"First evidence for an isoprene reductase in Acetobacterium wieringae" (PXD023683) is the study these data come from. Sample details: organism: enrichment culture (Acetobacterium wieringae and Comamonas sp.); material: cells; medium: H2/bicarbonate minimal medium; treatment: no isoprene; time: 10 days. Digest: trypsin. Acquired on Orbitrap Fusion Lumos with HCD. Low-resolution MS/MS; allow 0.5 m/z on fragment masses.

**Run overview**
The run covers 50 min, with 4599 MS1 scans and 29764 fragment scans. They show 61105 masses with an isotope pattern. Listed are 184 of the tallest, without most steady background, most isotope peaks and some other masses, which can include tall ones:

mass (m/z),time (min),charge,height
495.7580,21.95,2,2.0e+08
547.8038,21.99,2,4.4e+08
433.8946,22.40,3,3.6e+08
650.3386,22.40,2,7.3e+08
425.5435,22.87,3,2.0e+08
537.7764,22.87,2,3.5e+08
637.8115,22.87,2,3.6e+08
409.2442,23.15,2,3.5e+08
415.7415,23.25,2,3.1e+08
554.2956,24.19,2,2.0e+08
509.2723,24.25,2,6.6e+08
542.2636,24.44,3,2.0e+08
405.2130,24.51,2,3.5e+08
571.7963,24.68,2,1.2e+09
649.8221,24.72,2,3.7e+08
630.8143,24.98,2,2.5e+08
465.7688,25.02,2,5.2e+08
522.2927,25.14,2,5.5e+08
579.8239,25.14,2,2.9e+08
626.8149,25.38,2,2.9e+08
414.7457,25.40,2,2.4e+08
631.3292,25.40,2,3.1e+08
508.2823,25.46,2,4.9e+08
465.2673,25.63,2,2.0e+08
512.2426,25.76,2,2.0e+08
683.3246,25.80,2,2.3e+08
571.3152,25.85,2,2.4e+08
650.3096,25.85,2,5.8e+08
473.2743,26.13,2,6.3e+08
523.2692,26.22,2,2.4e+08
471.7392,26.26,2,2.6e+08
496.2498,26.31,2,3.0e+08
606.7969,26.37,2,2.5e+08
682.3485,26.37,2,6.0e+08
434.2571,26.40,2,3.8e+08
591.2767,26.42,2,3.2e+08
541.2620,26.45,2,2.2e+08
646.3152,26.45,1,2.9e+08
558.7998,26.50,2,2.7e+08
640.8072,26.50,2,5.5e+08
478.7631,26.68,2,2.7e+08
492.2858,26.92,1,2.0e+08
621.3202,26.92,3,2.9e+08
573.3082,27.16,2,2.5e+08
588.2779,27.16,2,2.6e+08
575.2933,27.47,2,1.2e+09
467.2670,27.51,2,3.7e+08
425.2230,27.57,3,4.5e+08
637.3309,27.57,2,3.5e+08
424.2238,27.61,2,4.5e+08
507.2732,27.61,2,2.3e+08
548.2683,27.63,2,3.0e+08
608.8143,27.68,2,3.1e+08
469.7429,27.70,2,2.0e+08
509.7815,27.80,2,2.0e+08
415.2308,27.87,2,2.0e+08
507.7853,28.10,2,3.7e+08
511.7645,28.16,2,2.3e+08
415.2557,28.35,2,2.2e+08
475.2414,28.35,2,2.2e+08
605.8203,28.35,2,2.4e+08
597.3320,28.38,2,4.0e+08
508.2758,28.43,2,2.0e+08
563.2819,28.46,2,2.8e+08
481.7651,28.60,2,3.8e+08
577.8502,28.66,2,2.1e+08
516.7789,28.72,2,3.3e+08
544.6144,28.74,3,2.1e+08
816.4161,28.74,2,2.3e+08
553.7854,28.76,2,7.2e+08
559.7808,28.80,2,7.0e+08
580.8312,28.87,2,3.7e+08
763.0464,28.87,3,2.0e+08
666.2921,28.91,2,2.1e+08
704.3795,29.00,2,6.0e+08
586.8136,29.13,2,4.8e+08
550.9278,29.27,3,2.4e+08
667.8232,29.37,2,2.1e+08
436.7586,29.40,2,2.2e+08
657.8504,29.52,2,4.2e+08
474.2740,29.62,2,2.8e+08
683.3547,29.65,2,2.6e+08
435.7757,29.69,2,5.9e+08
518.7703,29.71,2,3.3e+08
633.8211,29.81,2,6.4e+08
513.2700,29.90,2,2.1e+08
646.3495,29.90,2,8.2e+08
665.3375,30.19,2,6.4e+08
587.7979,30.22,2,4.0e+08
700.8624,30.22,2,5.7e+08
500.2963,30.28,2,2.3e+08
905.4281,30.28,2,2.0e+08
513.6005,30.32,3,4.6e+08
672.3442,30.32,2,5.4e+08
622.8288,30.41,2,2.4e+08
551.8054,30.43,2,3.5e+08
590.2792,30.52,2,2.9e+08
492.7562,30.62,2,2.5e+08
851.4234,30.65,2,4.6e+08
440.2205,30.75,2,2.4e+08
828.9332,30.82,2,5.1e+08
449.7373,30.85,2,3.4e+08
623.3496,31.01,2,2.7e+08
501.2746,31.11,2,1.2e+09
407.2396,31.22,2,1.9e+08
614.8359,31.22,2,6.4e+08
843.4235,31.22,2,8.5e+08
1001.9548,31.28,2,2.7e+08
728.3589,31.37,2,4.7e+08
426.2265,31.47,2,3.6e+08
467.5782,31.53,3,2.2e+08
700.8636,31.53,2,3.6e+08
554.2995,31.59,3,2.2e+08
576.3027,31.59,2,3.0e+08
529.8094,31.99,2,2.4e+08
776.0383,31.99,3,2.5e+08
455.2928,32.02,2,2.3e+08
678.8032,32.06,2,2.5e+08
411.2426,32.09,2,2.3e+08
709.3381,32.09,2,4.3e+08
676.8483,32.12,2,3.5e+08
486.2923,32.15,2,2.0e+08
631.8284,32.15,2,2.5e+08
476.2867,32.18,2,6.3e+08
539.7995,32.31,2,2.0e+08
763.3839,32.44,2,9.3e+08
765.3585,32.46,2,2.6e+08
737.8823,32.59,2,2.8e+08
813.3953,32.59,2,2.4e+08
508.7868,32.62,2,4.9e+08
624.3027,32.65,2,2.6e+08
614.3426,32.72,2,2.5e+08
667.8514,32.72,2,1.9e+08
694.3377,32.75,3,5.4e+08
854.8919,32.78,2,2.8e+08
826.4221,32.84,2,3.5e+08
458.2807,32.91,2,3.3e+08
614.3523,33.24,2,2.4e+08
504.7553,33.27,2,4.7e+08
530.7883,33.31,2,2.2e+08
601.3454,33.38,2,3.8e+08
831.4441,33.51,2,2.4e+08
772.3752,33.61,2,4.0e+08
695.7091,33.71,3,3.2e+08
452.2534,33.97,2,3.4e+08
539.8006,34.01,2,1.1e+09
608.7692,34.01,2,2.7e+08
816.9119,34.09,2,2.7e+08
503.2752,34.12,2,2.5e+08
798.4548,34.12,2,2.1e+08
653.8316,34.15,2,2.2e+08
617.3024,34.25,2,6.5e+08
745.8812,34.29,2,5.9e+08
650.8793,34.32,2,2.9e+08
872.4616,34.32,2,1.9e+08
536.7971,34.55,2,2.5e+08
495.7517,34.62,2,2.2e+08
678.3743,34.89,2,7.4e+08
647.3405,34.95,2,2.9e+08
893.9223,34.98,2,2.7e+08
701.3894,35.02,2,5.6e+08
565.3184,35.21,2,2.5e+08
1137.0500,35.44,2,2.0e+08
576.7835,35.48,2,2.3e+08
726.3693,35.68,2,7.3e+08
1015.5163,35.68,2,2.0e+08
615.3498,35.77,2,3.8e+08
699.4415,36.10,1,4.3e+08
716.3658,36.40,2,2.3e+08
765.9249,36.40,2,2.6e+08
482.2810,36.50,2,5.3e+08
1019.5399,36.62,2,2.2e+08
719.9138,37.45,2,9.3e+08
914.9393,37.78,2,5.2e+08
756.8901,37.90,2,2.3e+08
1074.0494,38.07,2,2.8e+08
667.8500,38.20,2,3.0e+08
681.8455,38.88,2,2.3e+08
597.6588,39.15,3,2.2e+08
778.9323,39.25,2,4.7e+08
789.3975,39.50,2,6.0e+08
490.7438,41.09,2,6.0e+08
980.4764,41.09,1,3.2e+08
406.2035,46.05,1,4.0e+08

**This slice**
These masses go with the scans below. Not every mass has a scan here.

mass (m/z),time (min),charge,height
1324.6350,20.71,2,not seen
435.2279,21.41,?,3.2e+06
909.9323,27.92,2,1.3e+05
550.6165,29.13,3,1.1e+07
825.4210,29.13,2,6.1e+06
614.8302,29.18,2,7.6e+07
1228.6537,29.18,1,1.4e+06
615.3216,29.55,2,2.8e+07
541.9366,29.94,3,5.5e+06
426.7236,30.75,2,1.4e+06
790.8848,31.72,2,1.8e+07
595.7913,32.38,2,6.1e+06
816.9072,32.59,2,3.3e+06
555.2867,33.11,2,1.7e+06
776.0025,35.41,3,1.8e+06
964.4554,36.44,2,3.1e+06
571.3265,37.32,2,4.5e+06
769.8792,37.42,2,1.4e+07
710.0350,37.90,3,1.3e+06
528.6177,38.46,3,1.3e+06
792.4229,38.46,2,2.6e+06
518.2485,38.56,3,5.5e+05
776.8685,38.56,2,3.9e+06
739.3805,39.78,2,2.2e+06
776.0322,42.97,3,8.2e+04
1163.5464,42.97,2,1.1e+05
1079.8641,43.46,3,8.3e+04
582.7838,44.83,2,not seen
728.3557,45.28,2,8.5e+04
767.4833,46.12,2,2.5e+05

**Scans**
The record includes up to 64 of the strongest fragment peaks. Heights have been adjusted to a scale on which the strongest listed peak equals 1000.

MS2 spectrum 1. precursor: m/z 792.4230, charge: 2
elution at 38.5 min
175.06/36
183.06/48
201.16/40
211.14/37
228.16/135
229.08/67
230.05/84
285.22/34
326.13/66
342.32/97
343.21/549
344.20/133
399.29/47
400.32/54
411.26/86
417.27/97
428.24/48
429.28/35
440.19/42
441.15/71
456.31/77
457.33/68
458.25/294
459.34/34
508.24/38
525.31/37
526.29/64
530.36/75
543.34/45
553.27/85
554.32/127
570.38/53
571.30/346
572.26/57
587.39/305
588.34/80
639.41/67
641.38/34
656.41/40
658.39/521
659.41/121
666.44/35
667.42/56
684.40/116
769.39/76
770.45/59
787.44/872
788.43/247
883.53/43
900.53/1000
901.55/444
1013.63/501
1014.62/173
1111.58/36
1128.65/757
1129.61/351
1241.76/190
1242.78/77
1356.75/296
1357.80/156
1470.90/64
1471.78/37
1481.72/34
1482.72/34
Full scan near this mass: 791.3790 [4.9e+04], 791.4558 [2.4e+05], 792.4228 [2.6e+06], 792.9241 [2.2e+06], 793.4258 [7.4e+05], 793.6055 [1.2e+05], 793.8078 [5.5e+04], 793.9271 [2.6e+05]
Putative peptide: INDLDIIEAGLNQR
ID confidence: near certain
Other candidates: none
Peak annotations: 175.06: y1; 417.27: y3; 530.36: y4; 587.39: y5; 658.39: y6; 787.44: y7; 900.53: y8; 1013.63: y9; 1128.65: y10; 1241.76: y11; 1356.75: y12; 1470.90: y13; 228.16: b2; 343.21: b3; 456.31: b4; 571.30: b5; 684.40: b6; 285.22: y2-H2O; 399.29: y3-H2O; 400.32: y3-NH3; 570.38: y5-NH3; 641.38: y6-NH3; 769.39: y7-H2O; 883.53: y8-NH3; 1111.58: y10-NH3; 211.14: b2-NH3; 326.13: b3-NH3; 553.27: b5-H2O; 554.32: b5-NH3; 666.44: b6-H2O; 667.42: b6-NH3; 428.24: a4; 543.34: a5; 656.41: a6; 572.26: b5 isotope; 588.34: y5 isotope; 659.41: y6 isotope; 788.43: y7 isotope; 901.55: y8 isotope; 1014.62: y9 isotope; 1129.61: y10 isotope; 1242.78: y11 isotope; 1357.80: y12 isotope; 1471.78: y13 isotope

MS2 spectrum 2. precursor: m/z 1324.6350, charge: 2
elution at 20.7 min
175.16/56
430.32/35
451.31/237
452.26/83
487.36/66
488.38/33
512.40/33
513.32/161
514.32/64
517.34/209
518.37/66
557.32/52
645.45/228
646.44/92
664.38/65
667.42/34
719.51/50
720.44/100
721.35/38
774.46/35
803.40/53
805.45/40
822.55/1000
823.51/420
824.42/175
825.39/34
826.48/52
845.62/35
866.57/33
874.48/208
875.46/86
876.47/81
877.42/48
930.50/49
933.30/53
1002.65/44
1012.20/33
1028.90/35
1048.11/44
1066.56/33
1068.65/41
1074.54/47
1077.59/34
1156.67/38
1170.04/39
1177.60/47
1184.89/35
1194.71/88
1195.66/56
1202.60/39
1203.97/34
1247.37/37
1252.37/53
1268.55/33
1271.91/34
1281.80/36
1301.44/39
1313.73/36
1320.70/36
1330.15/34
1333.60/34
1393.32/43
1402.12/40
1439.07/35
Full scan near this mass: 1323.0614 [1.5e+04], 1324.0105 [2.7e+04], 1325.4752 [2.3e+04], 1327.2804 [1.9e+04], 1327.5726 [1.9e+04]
Putative peptide: unassigned

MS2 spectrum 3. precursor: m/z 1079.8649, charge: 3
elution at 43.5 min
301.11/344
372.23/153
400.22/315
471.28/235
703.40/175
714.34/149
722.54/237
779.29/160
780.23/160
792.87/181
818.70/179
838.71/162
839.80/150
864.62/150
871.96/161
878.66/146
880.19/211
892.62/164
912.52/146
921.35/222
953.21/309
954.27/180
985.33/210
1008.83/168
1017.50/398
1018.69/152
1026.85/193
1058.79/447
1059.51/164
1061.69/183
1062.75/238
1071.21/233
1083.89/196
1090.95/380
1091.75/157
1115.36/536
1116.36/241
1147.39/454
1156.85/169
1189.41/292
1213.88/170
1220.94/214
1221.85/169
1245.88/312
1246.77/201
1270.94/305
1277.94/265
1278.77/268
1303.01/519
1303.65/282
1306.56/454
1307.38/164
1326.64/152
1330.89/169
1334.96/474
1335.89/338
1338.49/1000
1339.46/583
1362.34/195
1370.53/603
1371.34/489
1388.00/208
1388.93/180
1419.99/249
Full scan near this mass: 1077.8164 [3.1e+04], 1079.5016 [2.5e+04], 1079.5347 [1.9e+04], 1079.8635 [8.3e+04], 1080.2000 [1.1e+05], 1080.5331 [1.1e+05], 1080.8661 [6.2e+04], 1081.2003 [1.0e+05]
Putative peptide: VDGGAVANNFLM(ox)QFQADILGTQVERPQM(ox)R
ID confidence: near certain
Other candidates: none
Peak annotations: 703.40: y5; 1059.51: y8; 1330.89: y11; 722.54: y12^2+; 953.21: y16^2+; 1017.50: y17^2+; 1090.95: y18^2+; 1147.39: y19^2+; 1220.94: y20^2+; 1277.94: y21^2+; 1334.96: y22^2+; 1370.53: y23^2+; 1419.99: y24^2+; 400.22: b5; 372.23: a5; 471.28: a6; 1008.83: y27^3+ or y17-NH3^2+

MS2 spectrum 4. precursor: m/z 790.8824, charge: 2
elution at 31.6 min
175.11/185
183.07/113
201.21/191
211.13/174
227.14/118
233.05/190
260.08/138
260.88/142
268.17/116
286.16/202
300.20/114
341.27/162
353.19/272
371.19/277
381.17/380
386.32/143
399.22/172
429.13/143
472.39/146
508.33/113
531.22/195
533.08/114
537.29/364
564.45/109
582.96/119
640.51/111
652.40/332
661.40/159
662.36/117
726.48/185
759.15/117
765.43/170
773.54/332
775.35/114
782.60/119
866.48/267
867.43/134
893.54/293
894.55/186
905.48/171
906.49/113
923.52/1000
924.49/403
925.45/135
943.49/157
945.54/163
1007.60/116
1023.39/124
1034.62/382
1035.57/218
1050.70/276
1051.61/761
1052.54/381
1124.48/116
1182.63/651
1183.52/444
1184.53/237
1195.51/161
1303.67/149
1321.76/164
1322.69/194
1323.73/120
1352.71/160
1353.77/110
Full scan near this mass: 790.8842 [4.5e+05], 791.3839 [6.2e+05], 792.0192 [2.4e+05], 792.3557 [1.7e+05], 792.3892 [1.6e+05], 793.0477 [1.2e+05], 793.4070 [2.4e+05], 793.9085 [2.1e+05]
Putative peptide: none found

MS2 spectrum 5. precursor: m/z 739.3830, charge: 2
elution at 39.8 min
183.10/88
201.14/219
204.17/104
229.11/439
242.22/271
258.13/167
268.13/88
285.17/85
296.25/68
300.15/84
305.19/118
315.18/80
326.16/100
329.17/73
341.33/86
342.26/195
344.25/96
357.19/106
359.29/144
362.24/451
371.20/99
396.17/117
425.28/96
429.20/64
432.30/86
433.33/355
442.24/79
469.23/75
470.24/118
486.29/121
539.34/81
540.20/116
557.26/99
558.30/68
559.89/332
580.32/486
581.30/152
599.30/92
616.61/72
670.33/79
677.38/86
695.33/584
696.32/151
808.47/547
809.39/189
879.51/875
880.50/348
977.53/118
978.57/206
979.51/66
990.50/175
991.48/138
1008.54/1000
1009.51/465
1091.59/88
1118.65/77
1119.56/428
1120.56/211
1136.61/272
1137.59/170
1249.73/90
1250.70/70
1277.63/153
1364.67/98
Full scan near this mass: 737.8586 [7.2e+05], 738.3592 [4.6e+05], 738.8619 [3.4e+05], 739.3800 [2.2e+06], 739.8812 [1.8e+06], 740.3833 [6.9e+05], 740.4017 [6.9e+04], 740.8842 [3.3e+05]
Putative peptide: LDLQEALDFAGTGK
ID confidence: near certain
Other candidates: none
Peak annotations: 204.17: y2; 305.19: y3; 362.24: y4; 433.33: y5; 580.32: y6; 695.33: y7; 808.47: y8; 879.51: y9; 1008.54: y10; 1136.61: y11; 1249.73: y12; 1364.67: y13; 229.11: b2; 342.26: b3; 470.24: b4; 599.30: b5; 670.33: b6; 344.25: y4-H2O; 677.38: y7-H2O; 990.50: y10-H2O; 1118.65: y11-H2O; 1119.56: y11-NH3; 559.89: y11-H2O^2+; 201.14: a2; 442.24: a4; 696.32: y7 isotope; 809.39: y8 isotope; 880.50: y9 isotope; 1009.51: y10 isotope; 1120.56: y11-NH3 isotope; 1137.59: y11 isotope; 1250.70: y12 isotope

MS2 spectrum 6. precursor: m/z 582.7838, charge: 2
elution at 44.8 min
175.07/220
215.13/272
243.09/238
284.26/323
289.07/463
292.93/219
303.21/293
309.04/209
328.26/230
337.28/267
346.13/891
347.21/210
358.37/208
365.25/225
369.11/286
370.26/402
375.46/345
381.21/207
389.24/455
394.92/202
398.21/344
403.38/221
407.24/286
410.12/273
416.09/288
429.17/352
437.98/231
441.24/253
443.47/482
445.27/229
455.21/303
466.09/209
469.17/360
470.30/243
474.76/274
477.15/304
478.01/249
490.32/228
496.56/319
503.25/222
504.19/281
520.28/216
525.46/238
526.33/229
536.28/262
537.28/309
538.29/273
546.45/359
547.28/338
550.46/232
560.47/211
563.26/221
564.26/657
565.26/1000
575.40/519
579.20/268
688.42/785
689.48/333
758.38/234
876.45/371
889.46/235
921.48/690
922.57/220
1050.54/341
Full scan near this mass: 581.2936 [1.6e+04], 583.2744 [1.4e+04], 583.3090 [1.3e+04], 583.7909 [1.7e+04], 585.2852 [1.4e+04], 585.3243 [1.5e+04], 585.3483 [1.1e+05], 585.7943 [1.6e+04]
Putative peptide: no reliable match

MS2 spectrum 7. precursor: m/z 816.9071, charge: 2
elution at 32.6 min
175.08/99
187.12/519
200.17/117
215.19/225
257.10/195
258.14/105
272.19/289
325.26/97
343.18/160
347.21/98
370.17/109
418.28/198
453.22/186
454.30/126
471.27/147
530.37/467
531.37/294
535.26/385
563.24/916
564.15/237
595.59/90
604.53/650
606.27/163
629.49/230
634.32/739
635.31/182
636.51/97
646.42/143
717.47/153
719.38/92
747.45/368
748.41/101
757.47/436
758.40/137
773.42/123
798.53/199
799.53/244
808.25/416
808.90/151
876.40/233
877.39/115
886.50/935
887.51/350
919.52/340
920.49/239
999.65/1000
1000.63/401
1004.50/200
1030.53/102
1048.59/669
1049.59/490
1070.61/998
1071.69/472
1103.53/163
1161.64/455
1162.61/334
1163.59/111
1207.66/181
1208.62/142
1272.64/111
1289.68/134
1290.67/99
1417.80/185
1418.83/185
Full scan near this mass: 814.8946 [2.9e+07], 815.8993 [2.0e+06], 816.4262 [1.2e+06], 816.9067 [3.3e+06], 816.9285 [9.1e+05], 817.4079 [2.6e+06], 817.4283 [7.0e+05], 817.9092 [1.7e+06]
Putative peptide: (pyro)-QNAEHAIEQVGGQLR
ID confidence: near certain
Other candidates: none
Peak annotations: 175.08: y1; 530.37: y5; 629.49: y6; 757.47: y7; 886.50: y8; 999.65: y9; 1070.61: y10; 1207.66: y11; 604.53: y11^2+; 563.24: b5; 634.32: b6; 747.45: b7; 876.40: b8; 1004.50: b9; 1103.53: b10; 535.26: a5; 606.27: a6; 719.38: a7; 808.25: prec-H2O^2+; 564.15: b5 isotope; 635.31: b6 isotope; 748.41: b7 isotope; 758.40: y7 isotope; 877.39: b8 isotope; 887.51: y8 isotope; 1000.63: y9 isotope; 1071.69: y10 isotope; 1208.62: y11 isotope

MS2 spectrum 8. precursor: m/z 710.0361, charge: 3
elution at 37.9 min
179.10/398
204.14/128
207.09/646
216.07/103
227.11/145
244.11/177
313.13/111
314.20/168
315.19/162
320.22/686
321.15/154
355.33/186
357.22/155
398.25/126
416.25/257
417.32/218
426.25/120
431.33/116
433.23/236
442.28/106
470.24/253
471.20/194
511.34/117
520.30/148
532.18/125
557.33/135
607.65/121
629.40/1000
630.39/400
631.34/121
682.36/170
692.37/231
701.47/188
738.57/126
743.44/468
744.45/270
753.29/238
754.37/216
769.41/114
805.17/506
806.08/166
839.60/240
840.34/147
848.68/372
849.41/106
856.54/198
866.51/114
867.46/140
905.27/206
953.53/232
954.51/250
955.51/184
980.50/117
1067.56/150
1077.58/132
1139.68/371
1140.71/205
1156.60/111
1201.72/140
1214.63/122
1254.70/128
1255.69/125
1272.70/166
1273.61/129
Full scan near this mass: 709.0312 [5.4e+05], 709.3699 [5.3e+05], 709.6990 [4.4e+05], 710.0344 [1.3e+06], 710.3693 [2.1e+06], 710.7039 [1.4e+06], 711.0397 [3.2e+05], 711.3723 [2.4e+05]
Putative peptide: (carb)-YLLSPEKDPDALNPTNLGK
ID confidence: very likely
Other candidates: none
Peak annotations: 204.14: y2; 431.33: y4; 629.40: y6; 743.44: y7; 856.54: y8; 1139.68: y11; 1254.70: y12; 805.17: y15^2+; 848.68: y16^2+; 905.27: y17^2+; 207.09: b1; 320.22: b2; 433.23: b3; 520.30: b4; 1201.72: b10; 1272.70: b11; 849.41: b15^2+; 179.10: a1; 630.39: y6 isotope; 744.45: y7 isotope; 1140.71: y11 isotope; 1255.69: y12 isotope; 1273.61: b11 isotope

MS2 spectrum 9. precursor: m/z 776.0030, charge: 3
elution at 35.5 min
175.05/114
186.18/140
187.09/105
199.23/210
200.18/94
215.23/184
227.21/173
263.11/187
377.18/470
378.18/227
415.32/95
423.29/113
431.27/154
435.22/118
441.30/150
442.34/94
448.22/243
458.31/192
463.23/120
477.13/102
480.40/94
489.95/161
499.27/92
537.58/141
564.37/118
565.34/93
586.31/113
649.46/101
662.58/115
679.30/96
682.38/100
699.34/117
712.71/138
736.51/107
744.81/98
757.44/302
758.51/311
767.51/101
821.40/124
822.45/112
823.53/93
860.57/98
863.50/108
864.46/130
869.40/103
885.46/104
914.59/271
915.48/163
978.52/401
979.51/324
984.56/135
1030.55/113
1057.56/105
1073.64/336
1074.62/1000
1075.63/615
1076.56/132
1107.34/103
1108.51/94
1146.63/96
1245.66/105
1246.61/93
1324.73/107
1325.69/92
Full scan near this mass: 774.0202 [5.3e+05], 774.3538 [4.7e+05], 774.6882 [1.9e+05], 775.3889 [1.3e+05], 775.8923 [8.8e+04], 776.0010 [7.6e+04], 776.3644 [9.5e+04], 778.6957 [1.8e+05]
Putative peptide: unidentified

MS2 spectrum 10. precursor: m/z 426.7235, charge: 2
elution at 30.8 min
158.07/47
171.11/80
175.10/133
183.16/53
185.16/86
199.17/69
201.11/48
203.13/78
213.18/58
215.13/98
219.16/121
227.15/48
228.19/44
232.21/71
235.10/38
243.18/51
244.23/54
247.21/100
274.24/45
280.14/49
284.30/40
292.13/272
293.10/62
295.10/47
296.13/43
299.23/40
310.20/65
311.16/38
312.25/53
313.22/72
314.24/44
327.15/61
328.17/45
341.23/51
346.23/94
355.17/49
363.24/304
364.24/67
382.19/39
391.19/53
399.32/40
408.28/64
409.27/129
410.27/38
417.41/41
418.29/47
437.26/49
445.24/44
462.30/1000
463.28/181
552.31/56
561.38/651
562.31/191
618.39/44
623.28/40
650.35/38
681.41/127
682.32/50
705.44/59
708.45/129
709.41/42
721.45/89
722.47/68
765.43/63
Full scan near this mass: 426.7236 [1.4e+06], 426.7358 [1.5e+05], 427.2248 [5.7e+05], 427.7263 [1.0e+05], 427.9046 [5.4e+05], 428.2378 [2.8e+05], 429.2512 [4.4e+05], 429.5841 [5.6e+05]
Putative peptide: SGFVVMGR
ID confidence: near certain
Other candidates: none
Peak annotations: 175.10: y1; 232.21: y2; 363.24: y3; 462.30: y4; 561.38: y5; 708.45: y6; 765.43: y7; 292.13: b3; 391.19: b4; 215.13: y2-NH3; 346.23: y3-NH3; 445.24: y4-NH3; 274.24: b3-H2O; 364.24: y3 isotope; 463.28: y4 isotope; 562.31: y5 isotope; 709.41: y6 isotope

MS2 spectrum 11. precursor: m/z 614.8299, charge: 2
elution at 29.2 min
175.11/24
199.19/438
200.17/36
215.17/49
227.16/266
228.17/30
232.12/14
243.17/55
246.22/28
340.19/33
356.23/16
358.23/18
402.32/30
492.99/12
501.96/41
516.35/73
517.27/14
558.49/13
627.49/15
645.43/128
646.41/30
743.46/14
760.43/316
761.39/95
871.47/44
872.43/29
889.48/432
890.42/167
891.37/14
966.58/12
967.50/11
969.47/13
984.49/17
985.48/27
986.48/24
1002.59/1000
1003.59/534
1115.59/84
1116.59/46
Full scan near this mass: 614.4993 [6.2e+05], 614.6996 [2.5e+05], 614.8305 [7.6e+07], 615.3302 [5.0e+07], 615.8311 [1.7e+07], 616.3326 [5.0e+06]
Putative peptide: IILEDENGVAR
ID confidence: near certain
Other candidates: none
Peak annotations: 175.11: y1; 246.22: y2; 402.32: y4; 516.35: y5; 645.43: y6; 760.43: y7; 889.48: y8; 1002.59: y9; 501.96: y9^2+; 1115.59: y10; 227.16: b2; 340.19: b3; 871.47: y8-H2O; 984.49: y9-H2O; 985.48: y9-NH3; 966.58: b9-NH3; 199.19: a2; 517.27: y5 isotope; 646.41: y6 isotope; 761.39: y7 isotope; 890.42: y8 isotope; 1003.59: y9 isotope; 1116.59: y10 isotope

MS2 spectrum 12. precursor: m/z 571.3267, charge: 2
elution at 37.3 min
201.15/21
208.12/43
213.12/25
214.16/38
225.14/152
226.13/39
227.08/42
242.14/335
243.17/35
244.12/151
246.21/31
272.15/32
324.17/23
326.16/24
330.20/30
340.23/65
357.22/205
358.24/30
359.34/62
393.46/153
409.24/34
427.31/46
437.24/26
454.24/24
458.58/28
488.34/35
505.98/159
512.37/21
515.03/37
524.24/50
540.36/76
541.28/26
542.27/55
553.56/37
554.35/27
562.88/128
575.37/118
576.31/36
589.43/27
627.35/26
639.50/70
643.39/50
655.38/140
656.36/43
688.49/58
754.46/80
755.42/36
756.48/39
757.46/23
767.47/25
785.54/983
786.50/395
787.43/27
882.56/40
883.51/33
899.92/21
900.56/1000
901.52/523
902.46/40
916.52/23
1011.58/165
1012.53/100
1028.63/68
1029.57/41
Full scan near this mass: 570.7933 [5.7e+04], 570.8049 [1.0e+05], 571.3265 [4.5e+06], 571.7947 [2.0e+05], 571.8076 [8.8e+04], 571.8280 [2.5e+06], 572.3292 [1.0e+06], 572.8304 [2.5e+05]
Putative peptide: LQDPLSELVK
ID confidence: near certain
Other candidates: none
Peak annotations: 246.21: y2; 359.34: y3; 488.34: y4; 575.37: y5; 688.49: y6; 785.54: y7; 393.46: y7^2+; 900.56: y8; 1028.63: y9; 242.14: b2; 357.22: b3; 454.24: b4; 767.47: y7-H2O; 882.56: y8-H2O; 1011.58: y9-NH3; 505.98: y9-H2O^2+; 225.14: b2-NH3; 340.23: b3-NH3; 437.24: b4-NH3; 214.16: a2; 358.24: b3 isotope; 576.31: y5 isotope; 786.50: y7 isotope; 901.52: y8 isotope; 1012.53: y9-NH3 isotope; 1029.57: y9 isotope

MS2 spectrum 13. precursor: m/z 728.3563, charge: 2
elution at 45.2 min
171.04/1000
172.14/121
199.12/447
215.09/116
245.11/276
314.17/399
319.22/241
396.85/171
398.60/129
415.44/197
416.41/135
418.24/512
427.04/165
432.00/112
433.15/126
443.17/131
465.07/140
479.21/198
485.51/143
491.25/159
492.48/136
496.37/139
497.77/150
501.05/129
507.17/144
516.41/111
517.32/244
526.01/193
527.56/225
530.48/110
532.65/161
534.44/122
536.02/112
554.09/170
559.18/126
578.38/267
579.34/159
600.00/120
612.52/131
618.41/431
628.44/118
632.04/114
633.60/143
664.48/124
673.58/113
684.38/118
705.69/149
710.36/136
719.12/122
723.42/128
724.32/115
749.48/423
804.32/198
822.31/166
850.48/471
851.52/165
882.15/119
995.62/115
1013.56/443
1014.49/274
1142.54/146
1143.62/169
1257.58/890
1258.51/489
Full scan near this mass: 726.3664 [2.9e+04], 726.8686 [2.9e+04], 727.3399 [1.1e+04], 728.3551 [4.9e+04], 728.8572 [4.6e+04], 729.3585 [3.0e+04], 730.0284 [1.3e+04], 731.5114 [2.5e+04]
Putative peptide: VVDEYTMTVVDGK
ID confidence: near certain
Other candidates: none
Peak annotations: 319.22: y3; 418.24: y4; 517.32: y5; 618.41: y6; 749.48: y7; 850.48: y8; 1013.56: y9; 1142.54: y10; 1257.58: y11; 199.12: b2; 314.17: b3; 443.17: b4; 171.04: a2; 578.38: a5; 851.52: y8 isotope; 1014.49: y9 isotope; 1258.51: y11 isotope

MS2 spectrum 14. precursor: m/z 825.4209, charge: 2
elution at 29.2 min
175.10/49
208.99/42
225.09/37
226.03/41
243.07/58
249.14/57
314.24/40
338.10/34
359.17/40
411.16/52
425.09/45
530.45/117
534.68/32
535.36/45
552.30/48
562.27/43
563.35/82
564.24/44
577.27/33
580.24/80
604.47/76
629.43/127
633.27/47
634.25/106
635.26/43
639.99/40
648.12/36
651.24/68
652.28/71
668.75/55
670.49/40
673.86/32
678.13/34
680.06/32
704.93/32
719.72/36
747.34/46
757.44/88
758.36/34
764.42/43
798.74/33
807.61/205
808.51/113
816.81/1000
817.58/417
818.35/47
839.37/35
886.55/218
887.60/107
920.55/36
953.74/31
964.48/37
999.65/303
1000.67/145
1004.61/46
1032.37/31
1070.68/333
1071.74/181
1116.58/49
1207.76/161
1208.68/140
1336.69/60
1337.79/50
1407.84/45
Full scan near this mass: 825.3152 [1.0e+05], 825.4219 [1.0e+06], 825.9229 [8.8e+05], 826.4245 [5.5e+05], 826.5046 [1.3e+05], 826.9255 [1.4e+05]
Against scan 7, the neutral mass is about 17.03 Da heavier. Shared peaks include scan 7's y5, y6, y7, y8, y9, y10, y11 and y11^2+. Moved by the same mass: scan 7's b5 to 580.24, b6 to 651.24, b7 to 764.42.
Putative peptide: QNAEHAIEQVGGQLR
ID confidence: near certain
Other candidates: none
Peak annotations: 175.10: y1; 530.45: y5; 629.43: y6; 757.44: y7; 886.55: y8; 999.65: y9; 1070.68: y10; 1207.76: y11; 604.47: y11^2+; 1336.69: y12; 1407.84: y13; 243.07: b2; 314.24: b3; 580.24: b5; 651.24: b6; 764.42: b7; 225.09: b2-H2O; 562.27: b5-H2O; 563.35: b5-NH3; 633.27: b6-H2O; 634.25: b6-NH3; 747.34: b7-NH3; 1004.61: b9-NH3; 552.30: a5; 816.81: prec-H2O^2+; 635.26: b6-NH3 isotope; 758.36: y7 isotope; 887.60: y8 isotope; 1000.67: y9 isotope; 1071.74: y10 isotope; 1208.68: y11 isotope; 1337.79: y12 isotope

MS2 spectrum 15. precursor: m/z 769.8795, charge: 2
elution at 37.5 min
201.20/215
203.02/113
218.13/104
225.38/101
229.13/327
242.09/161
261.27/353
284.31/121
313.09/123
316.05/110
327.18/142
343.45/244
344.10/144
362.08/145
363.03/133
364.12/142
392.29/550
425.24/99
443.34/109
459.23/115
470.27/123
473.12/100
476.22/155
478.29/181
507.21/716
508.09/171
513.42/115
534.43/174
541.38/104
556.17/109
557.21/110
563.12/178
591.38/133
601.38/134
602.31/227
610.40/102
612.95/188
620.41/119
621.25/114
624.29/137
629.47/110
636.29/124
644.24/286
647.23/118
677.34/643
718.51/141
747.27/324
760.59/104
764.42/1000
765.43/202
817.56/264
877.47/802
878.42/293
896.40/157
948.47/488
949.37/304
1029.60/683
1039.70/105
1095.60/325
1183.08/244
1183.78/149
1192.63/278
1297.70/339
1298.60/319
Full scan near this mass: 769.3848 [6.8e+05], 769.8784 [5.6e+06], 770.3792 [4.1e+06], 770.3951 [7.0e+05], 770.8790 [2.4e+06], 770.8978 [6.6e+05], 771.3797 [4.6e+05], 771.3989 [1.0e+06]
Putative peptide: GALDSFAISGIDMNK
ID confidence: near certain
Other candidates: none
Peak annotations: 261.27: y2; 392.29: y3; 507.21: y4; 620.41: y5; 677.34: y6; 764.42: y7; 877.47: y8; 948.47: y9; 1095.60: y10; 1297.70: y12; 242.09: b3; 591.38: b6; 602.31: y5-H2O; 508.09: y4 isotope; 765.43: y7 isotope; 878.42: y8 isotope; 949.37: y9 isotope; 1298.60: y12 isotope

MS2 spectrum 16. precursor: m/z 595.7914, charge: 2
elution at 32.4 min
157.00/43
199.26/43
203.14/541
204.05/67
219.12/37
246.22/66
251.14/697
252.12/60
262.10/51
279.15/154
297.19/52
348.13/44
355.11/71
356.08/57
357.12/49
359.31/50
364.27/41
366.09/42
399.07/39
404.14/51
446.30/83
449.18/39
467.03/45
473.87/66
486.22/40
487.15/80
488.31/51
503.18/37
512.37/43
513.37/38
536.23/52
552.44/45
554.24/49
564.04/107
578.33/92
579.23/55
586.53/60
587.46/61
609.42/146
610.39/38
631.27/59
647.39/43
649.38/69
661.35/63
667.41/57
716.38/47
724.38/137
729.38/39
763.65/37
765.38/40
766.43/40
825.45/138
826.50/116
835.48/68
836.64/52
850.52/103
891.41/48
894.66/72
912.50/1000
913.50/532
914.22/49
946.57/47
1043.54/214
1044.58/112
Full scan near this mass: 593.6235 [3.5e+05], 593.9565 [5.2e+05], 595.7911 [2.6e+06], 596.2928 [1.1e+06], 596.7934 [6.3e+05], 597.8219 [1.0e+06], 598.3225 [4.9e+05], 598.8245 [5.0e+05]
Putative peptide: FMSTDYSLVK
ID confidence: near certain
Other candidates: none
Peak annotations: 246.22: y2; 359.31: y3; 446.30: y4; 609.42: y5; 724.38: y6; 825.45: y7; 912.50: y8; 1043.54: y9; 279.15: b2; 366.09: b3; 348.13: b3-H2O; 449.18: b4-H2O; 251.14: a2; 554.24: a5; 610.39: y5 isotope; 913.50: y8 isotope

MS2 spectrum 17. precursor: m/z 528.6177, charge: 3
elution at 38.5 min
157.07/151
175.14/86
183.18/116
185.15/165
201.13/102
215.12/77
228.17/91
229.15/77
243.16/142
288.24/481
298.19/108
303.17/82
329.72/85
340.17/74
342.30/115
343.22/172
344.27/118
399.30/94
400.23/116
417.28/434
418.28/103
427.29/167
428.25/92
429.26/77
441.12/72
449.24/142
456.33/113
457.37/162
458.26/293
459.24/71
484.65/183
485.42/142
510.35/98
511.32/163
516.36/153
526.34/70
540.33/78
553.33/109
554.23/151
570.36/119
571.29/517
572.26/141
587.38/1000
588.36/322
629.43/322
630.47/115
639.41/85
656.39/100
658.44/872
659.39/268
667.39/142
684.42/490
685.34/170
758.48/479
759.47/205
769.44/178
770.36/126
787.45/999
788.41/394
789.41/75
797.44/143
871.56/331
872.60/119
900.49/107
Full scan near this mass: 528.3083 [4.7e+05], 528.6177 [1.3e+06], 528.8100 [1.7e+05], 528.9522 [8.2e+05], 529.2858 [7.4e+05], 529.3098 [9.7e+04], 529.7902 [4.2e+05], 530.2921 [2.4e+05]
The same neutral mass as scan 1, in a different charge state and at about the same time. The peaks in common include that scan's b5, b6, y1, y3, y5, y6, y7 and y8.
Putative peptide: INDLDIIEAGLNQR
ID confidence: near certain
Other candidates: none
Peak annotations: 175.14: y1; 303.17: y2; 417.28: y3; 587.38: y5; 658.44: y6; 329.72: y6^2+; 787.45: y7; 900.49: y8; 228.17: b2; 343.22: b3; 456.33: b4; 571.29: b5; 684.42: b6; 797.44: b7; 400.23: y3-NH3; 570.36: y5-NH3; 553.33: b5-H2O; 667.39: b6-NH3; 656.39: a6; 399.30: b7^2+ or y3-H2O; 418.28: y3 isotope; 572.26: b5 isotope; 588.36: y5 isotope; 659.39: y6 isotope; 685.34: b6 isotope; 788.41: y7 isotope

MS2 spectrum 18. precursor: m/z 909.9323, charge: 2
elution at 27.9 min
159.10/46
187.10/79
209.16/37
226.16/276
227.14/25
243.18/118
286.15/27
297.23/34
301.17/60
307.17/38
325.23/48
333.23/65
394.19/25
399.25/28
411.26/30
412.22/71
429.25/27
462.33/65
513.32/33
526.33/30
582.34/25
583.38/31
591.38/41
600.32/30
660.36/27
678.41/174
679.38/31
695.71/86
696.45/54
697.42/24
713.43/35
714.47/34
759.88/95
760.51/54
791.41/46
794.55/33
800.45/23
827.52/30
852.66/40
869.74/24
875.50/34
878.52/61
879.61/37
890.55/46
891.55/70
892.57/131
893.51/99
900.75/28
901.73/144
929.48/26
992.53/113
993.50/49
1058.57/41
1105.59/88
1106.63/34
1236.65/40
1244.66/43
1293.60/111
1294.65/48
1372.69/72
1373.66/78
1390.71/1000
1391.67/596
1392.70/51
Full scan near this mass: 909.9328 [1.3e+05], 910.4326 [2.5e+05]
Putative peptide: DANKPGMINSISEEGEK
ID confidence: near certain
Other candidates: none
Peak annotations: 333.23: y3; 462.33: y4; 591.38: y5; 678.41: y6; 791.41: y7; 878.52: y8; 992.53: y9; 1105.59: y10; 1236.65: y11; 1293.60: y12; 1390.71: y13; 695.71: y13^2+; 759.88: y14^2+; 852.66: y16^2+; 187.10: b2; 301.17: b3; 429.25: b4; 526.33: b5; 583.38: b6; 827.52: b8; 660.36: y6-H2O; 1372.69: y13-H2O; 1373.66: y13-NH3; 411.26: b4-H2O; 412.22: b4-NH3; 696.45: b7-H2O; 159.10: a2; 679.38: y6 isotope; 879.61: y8 isotope; 993.50: y9 isotope; 1106.63: y10 isotope; 1294.65: y12 isotope; 1391.67: y13 isotope

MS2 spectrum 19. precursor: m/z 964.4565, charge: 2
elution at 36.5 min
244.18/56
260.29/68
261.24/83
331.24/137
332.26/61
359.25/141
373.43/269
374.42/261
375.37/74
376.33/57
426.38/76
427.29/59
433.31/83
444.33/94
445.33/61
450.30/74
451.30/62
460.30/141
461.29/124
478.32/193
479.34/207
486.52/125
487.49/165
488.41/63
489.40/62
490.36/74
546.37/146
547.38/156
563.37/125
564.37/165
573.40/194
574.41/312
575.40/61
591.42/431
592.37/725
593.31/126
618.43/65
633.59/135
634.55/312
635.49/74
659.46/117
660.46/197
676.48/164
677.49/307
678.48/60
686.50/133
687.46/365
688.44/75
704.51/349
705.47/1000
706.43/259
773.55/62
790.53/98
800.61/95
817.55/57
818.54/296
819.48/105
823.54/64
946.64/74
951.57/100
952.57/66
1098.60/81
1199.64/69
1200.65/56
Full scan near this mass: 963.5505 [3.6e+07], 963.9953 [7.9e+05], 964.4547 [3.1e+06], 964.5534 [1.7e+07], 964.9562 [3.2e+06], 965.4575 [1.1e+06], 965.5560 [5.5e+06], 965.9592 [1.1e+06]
Putative peptide: DQDLEQTFGAFGSVQSAK
ID confidence: very likely
Other candidates: none
Peak annotations: 433.31: y4; 676.48: y7; 823.54: y8; 951.57: y10; 1098.60: y11; 1199.64: y12; 244.18: b2; 359.25: b3; 591.42: y12-H2O^2+; 331.24: a3; 444.33: a4; 952.57: y10 isotope; 1200.65: y12 isotope

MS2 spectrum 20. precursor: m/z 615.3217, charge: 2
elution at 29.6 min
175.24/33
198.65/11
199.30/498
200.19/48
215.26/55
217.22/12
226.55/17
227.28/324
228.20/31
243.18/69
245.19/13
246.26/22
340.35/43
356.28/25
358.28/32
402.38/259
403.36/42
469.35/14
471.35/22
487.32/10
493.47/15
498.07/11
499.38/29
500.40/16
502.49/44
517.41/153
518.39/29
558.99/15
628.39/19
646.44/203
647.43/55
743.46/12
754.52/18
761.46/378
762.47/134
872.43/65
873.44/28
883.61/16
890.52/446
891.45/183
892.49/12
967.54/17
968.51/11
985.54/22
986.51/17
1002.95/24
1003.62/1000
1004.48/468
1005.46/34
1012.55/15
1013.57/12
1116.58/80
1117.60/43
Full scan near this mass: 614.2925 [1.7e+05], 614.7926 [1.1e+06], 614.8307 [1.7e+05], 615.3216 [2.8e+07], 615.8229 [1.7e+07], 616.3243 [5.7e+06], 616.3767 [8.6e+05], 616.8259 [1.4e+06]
Relative to scan 11, the neutral mass is about 0.98 Da heavier. Recurring here: that scan's b2, b3, y1, y2 and y4.
Putative peptide: IILEDEN(deam)GVAR
ID confidence: very likely
Other candidates: none
Peak annotations: 175.24: y1; 246.26: y2; 402.38: y4; 517.41: y5; 646.44: y6; 761.46: y7; 890.52: y8; 1003.62: y9; 502.49: y9^2+; 1116.58: y10; 227.28: b2; 340.35: b3; 499.38: y5-H2O; 872.43: y8-H2O; 985.54: y9-H2O; 199.30: a2; 403.36: y4 isotope; 518.39: y5 isotope; 647.43: y6 isotope; 762.47: y7 isotope; 891.45: y8 isotope; 1004.48: y9 isotope; 1117.60: y10 isotope

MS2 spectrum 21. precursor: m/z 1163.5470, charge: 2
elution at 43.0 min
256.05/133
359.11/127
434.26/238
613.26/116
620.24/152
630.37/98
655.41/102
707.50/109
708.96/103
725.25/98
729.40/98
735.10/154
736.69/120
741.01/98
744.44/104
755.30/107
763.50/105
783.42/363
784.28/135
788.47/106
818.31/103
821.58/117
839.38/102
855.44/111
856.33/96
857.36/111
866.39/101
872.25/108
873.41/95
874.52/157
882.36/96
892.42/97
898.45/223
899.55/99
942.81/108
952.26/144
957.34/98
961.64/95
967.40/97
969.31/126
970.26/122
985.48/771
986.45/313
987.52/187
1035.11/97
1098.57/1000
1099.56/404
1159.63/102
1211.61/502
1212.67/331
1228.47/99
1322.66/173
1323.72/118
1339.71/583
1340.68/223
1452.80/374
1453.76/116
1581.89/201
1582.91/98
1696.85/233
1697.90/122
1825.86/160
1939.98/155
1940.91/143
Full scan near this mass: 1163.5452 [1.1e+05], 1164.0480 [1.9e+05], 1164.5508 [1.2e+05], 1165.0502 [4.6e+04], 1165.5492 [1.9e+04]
Putative peptide: DTGLNEDELQILSDYWGTTR
ID confidence: near certain
Other candidates: none
Peak annotations: 434.26: y4; 620.24: y5; 783.42: y6; 898.45: y7; 985.48: y8; 1098.57: y9; 1211.61: y10; 1339.71: y11; 1452.80: y12; 1581.89: y13; 1696.85: y14; 1825.86: y15; 1939.98: y16; 630.37: b6; 874.52: b8; 1228.47: b11; 967.40: y8-H2O; 1322.66: y11-NH3; 961.64: y16-H2O^2+; 256.05: b3-H2O; 613.26: b6-NH3; 857.36: b8-NH3; 784.28: y6 isotope; 899.55: y7 isotope; 986.45: y8 isotope; 1099.56: y9 isotope; 1212.67: y10 isotope; 1340.68: y11 isotope; 1453.76: y12 isotope; 1582.91: y13 isotope; 1697.90: y14 isotope; 1940.91: y16 isotope

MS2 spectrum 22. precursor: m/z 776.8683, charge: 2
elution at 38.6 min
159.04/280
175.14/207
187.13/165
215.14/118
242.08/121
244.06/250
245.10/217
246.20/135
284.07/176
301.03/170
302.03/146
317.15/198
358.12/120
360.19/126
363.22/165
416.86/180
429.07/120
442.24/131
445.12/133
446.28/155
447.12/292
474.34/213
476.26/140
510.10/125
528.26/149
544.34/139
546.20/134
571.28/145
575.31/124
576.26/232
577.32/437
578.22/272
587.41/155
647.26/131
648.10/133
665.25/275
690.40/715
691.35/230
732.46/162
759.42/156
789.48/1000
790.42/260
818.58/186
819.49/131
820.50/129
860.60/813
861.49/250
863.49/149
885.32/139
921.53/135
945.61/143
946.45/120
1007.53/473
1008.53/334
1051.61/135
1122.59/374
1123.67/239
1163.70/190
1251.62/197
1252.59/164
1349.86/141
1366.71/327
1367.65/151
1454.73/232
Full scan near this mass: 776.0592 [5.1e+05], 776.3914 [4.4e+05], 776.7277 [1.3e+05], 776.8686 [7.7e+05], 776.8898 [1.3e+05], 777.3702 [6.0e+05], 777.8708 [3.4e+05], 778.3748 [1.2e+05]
Putative peptide: VSDEDFAVIMEAAR
ID confidence: near certain
Other candidates: none
Peak annotations: 175.14: y1; 246.20: y2; 317.15: y3; 446.28: y4; 577.32: y5; 690.40: y6; 789.48: y7; 860.60: y8; 1007.53: y9; 1122.59: y10; 1251.62: y11; 1366.71: y12; 187.13: b2; 546.20: b5; 863.49: b8; 284.07: b3-H2O; 528.26: b5-H2O; 665.25: a6; 691.35: y6 isotope; 790.42: y7 isotope; 861.49: y8 isotope; 1008.53: y9 isotope; 1123.67: y10 isotope; 1252.59: y11 isotope; 1367.65: y12 isotope

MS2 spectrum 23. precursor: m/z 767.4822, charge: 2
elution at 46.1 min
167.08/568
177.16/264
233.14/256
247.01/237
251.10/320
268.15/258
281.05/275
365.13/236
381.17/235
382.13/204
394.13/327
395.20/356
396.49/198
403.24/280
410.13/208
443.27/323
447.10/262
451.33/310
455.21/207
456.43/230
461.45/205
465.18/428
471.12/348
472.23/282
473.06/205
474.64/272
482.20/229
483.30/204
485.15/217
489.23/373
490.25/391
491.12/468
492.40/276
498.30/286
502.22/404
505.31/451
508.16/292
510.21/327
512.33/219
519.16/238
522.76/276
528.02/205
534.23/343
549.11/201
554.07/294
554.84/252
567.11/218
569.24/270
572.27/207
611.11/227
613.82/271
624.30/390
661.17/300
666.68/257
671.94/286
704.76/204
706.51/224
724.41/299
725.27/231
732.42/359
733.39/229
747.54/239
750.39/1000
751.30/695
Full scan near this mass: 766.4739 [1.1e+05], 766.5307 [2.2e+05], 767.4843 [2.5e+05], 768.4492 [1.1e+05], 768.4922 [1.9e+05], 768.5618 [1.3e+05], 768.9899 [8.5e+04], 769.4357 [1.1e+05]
Putative peptide: no reliable match

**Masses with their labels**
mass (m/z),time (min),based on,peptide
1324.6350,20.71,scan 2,unlabelled
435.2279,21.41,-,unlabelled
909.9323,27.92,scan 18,DANKPGMINSISEEGEK
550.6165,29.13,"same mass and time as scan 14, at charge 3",QNAEHAIEQVGGQLR
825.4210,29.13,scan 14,QNAEHAIEQVGGQLR
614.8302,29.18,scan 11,IILEDENGVAR
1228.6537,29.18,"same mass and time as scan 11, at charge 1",IILEDENGVAR
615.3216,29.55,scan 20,IILEDEN(deam)GVAR
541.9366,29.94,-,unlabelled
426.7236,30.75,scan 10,SGFVVMGR
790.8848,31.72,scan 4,unlabelled
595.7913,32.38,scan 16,FMSTDYSLVK
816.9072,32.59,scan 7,(pyro)-QNAEHAIEQVGGQLR
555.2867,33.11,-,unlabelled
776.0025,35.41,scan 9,unlabelled
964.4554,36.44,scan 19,DQDLEQTFGAFGSVQSAK
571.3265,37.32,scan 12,LQDPLSELVK
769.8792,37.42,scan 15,GALDSFAISGIDMNK
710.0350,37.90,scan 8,(carb)-YLLSPEKDPDALNPTNLGK
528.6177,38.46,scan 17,INDLDIIEAGLNQR
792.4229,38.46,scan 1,INDLDIIEAGLNQR
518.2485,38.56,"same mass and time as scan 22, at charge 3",VSDEDFAVIMEAAR
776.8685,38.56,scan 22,VSDEDFAVIMEAAR
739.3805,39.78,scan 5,LDLQEALDFAGTGK
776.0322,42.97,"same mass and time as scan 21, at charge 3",DTGLNEDELQILSDYWGTTR
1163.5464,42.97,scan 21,DTGLNEDELQILSDYWGTTR
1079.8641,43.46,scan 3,VDGGAVANNFLM(ox)QFQADILGTQVERPQM(ox)R
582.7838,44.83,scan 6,unlabelled
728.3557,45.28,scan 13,VVDEYTMTVVDGK
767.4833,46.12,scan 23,unlabelled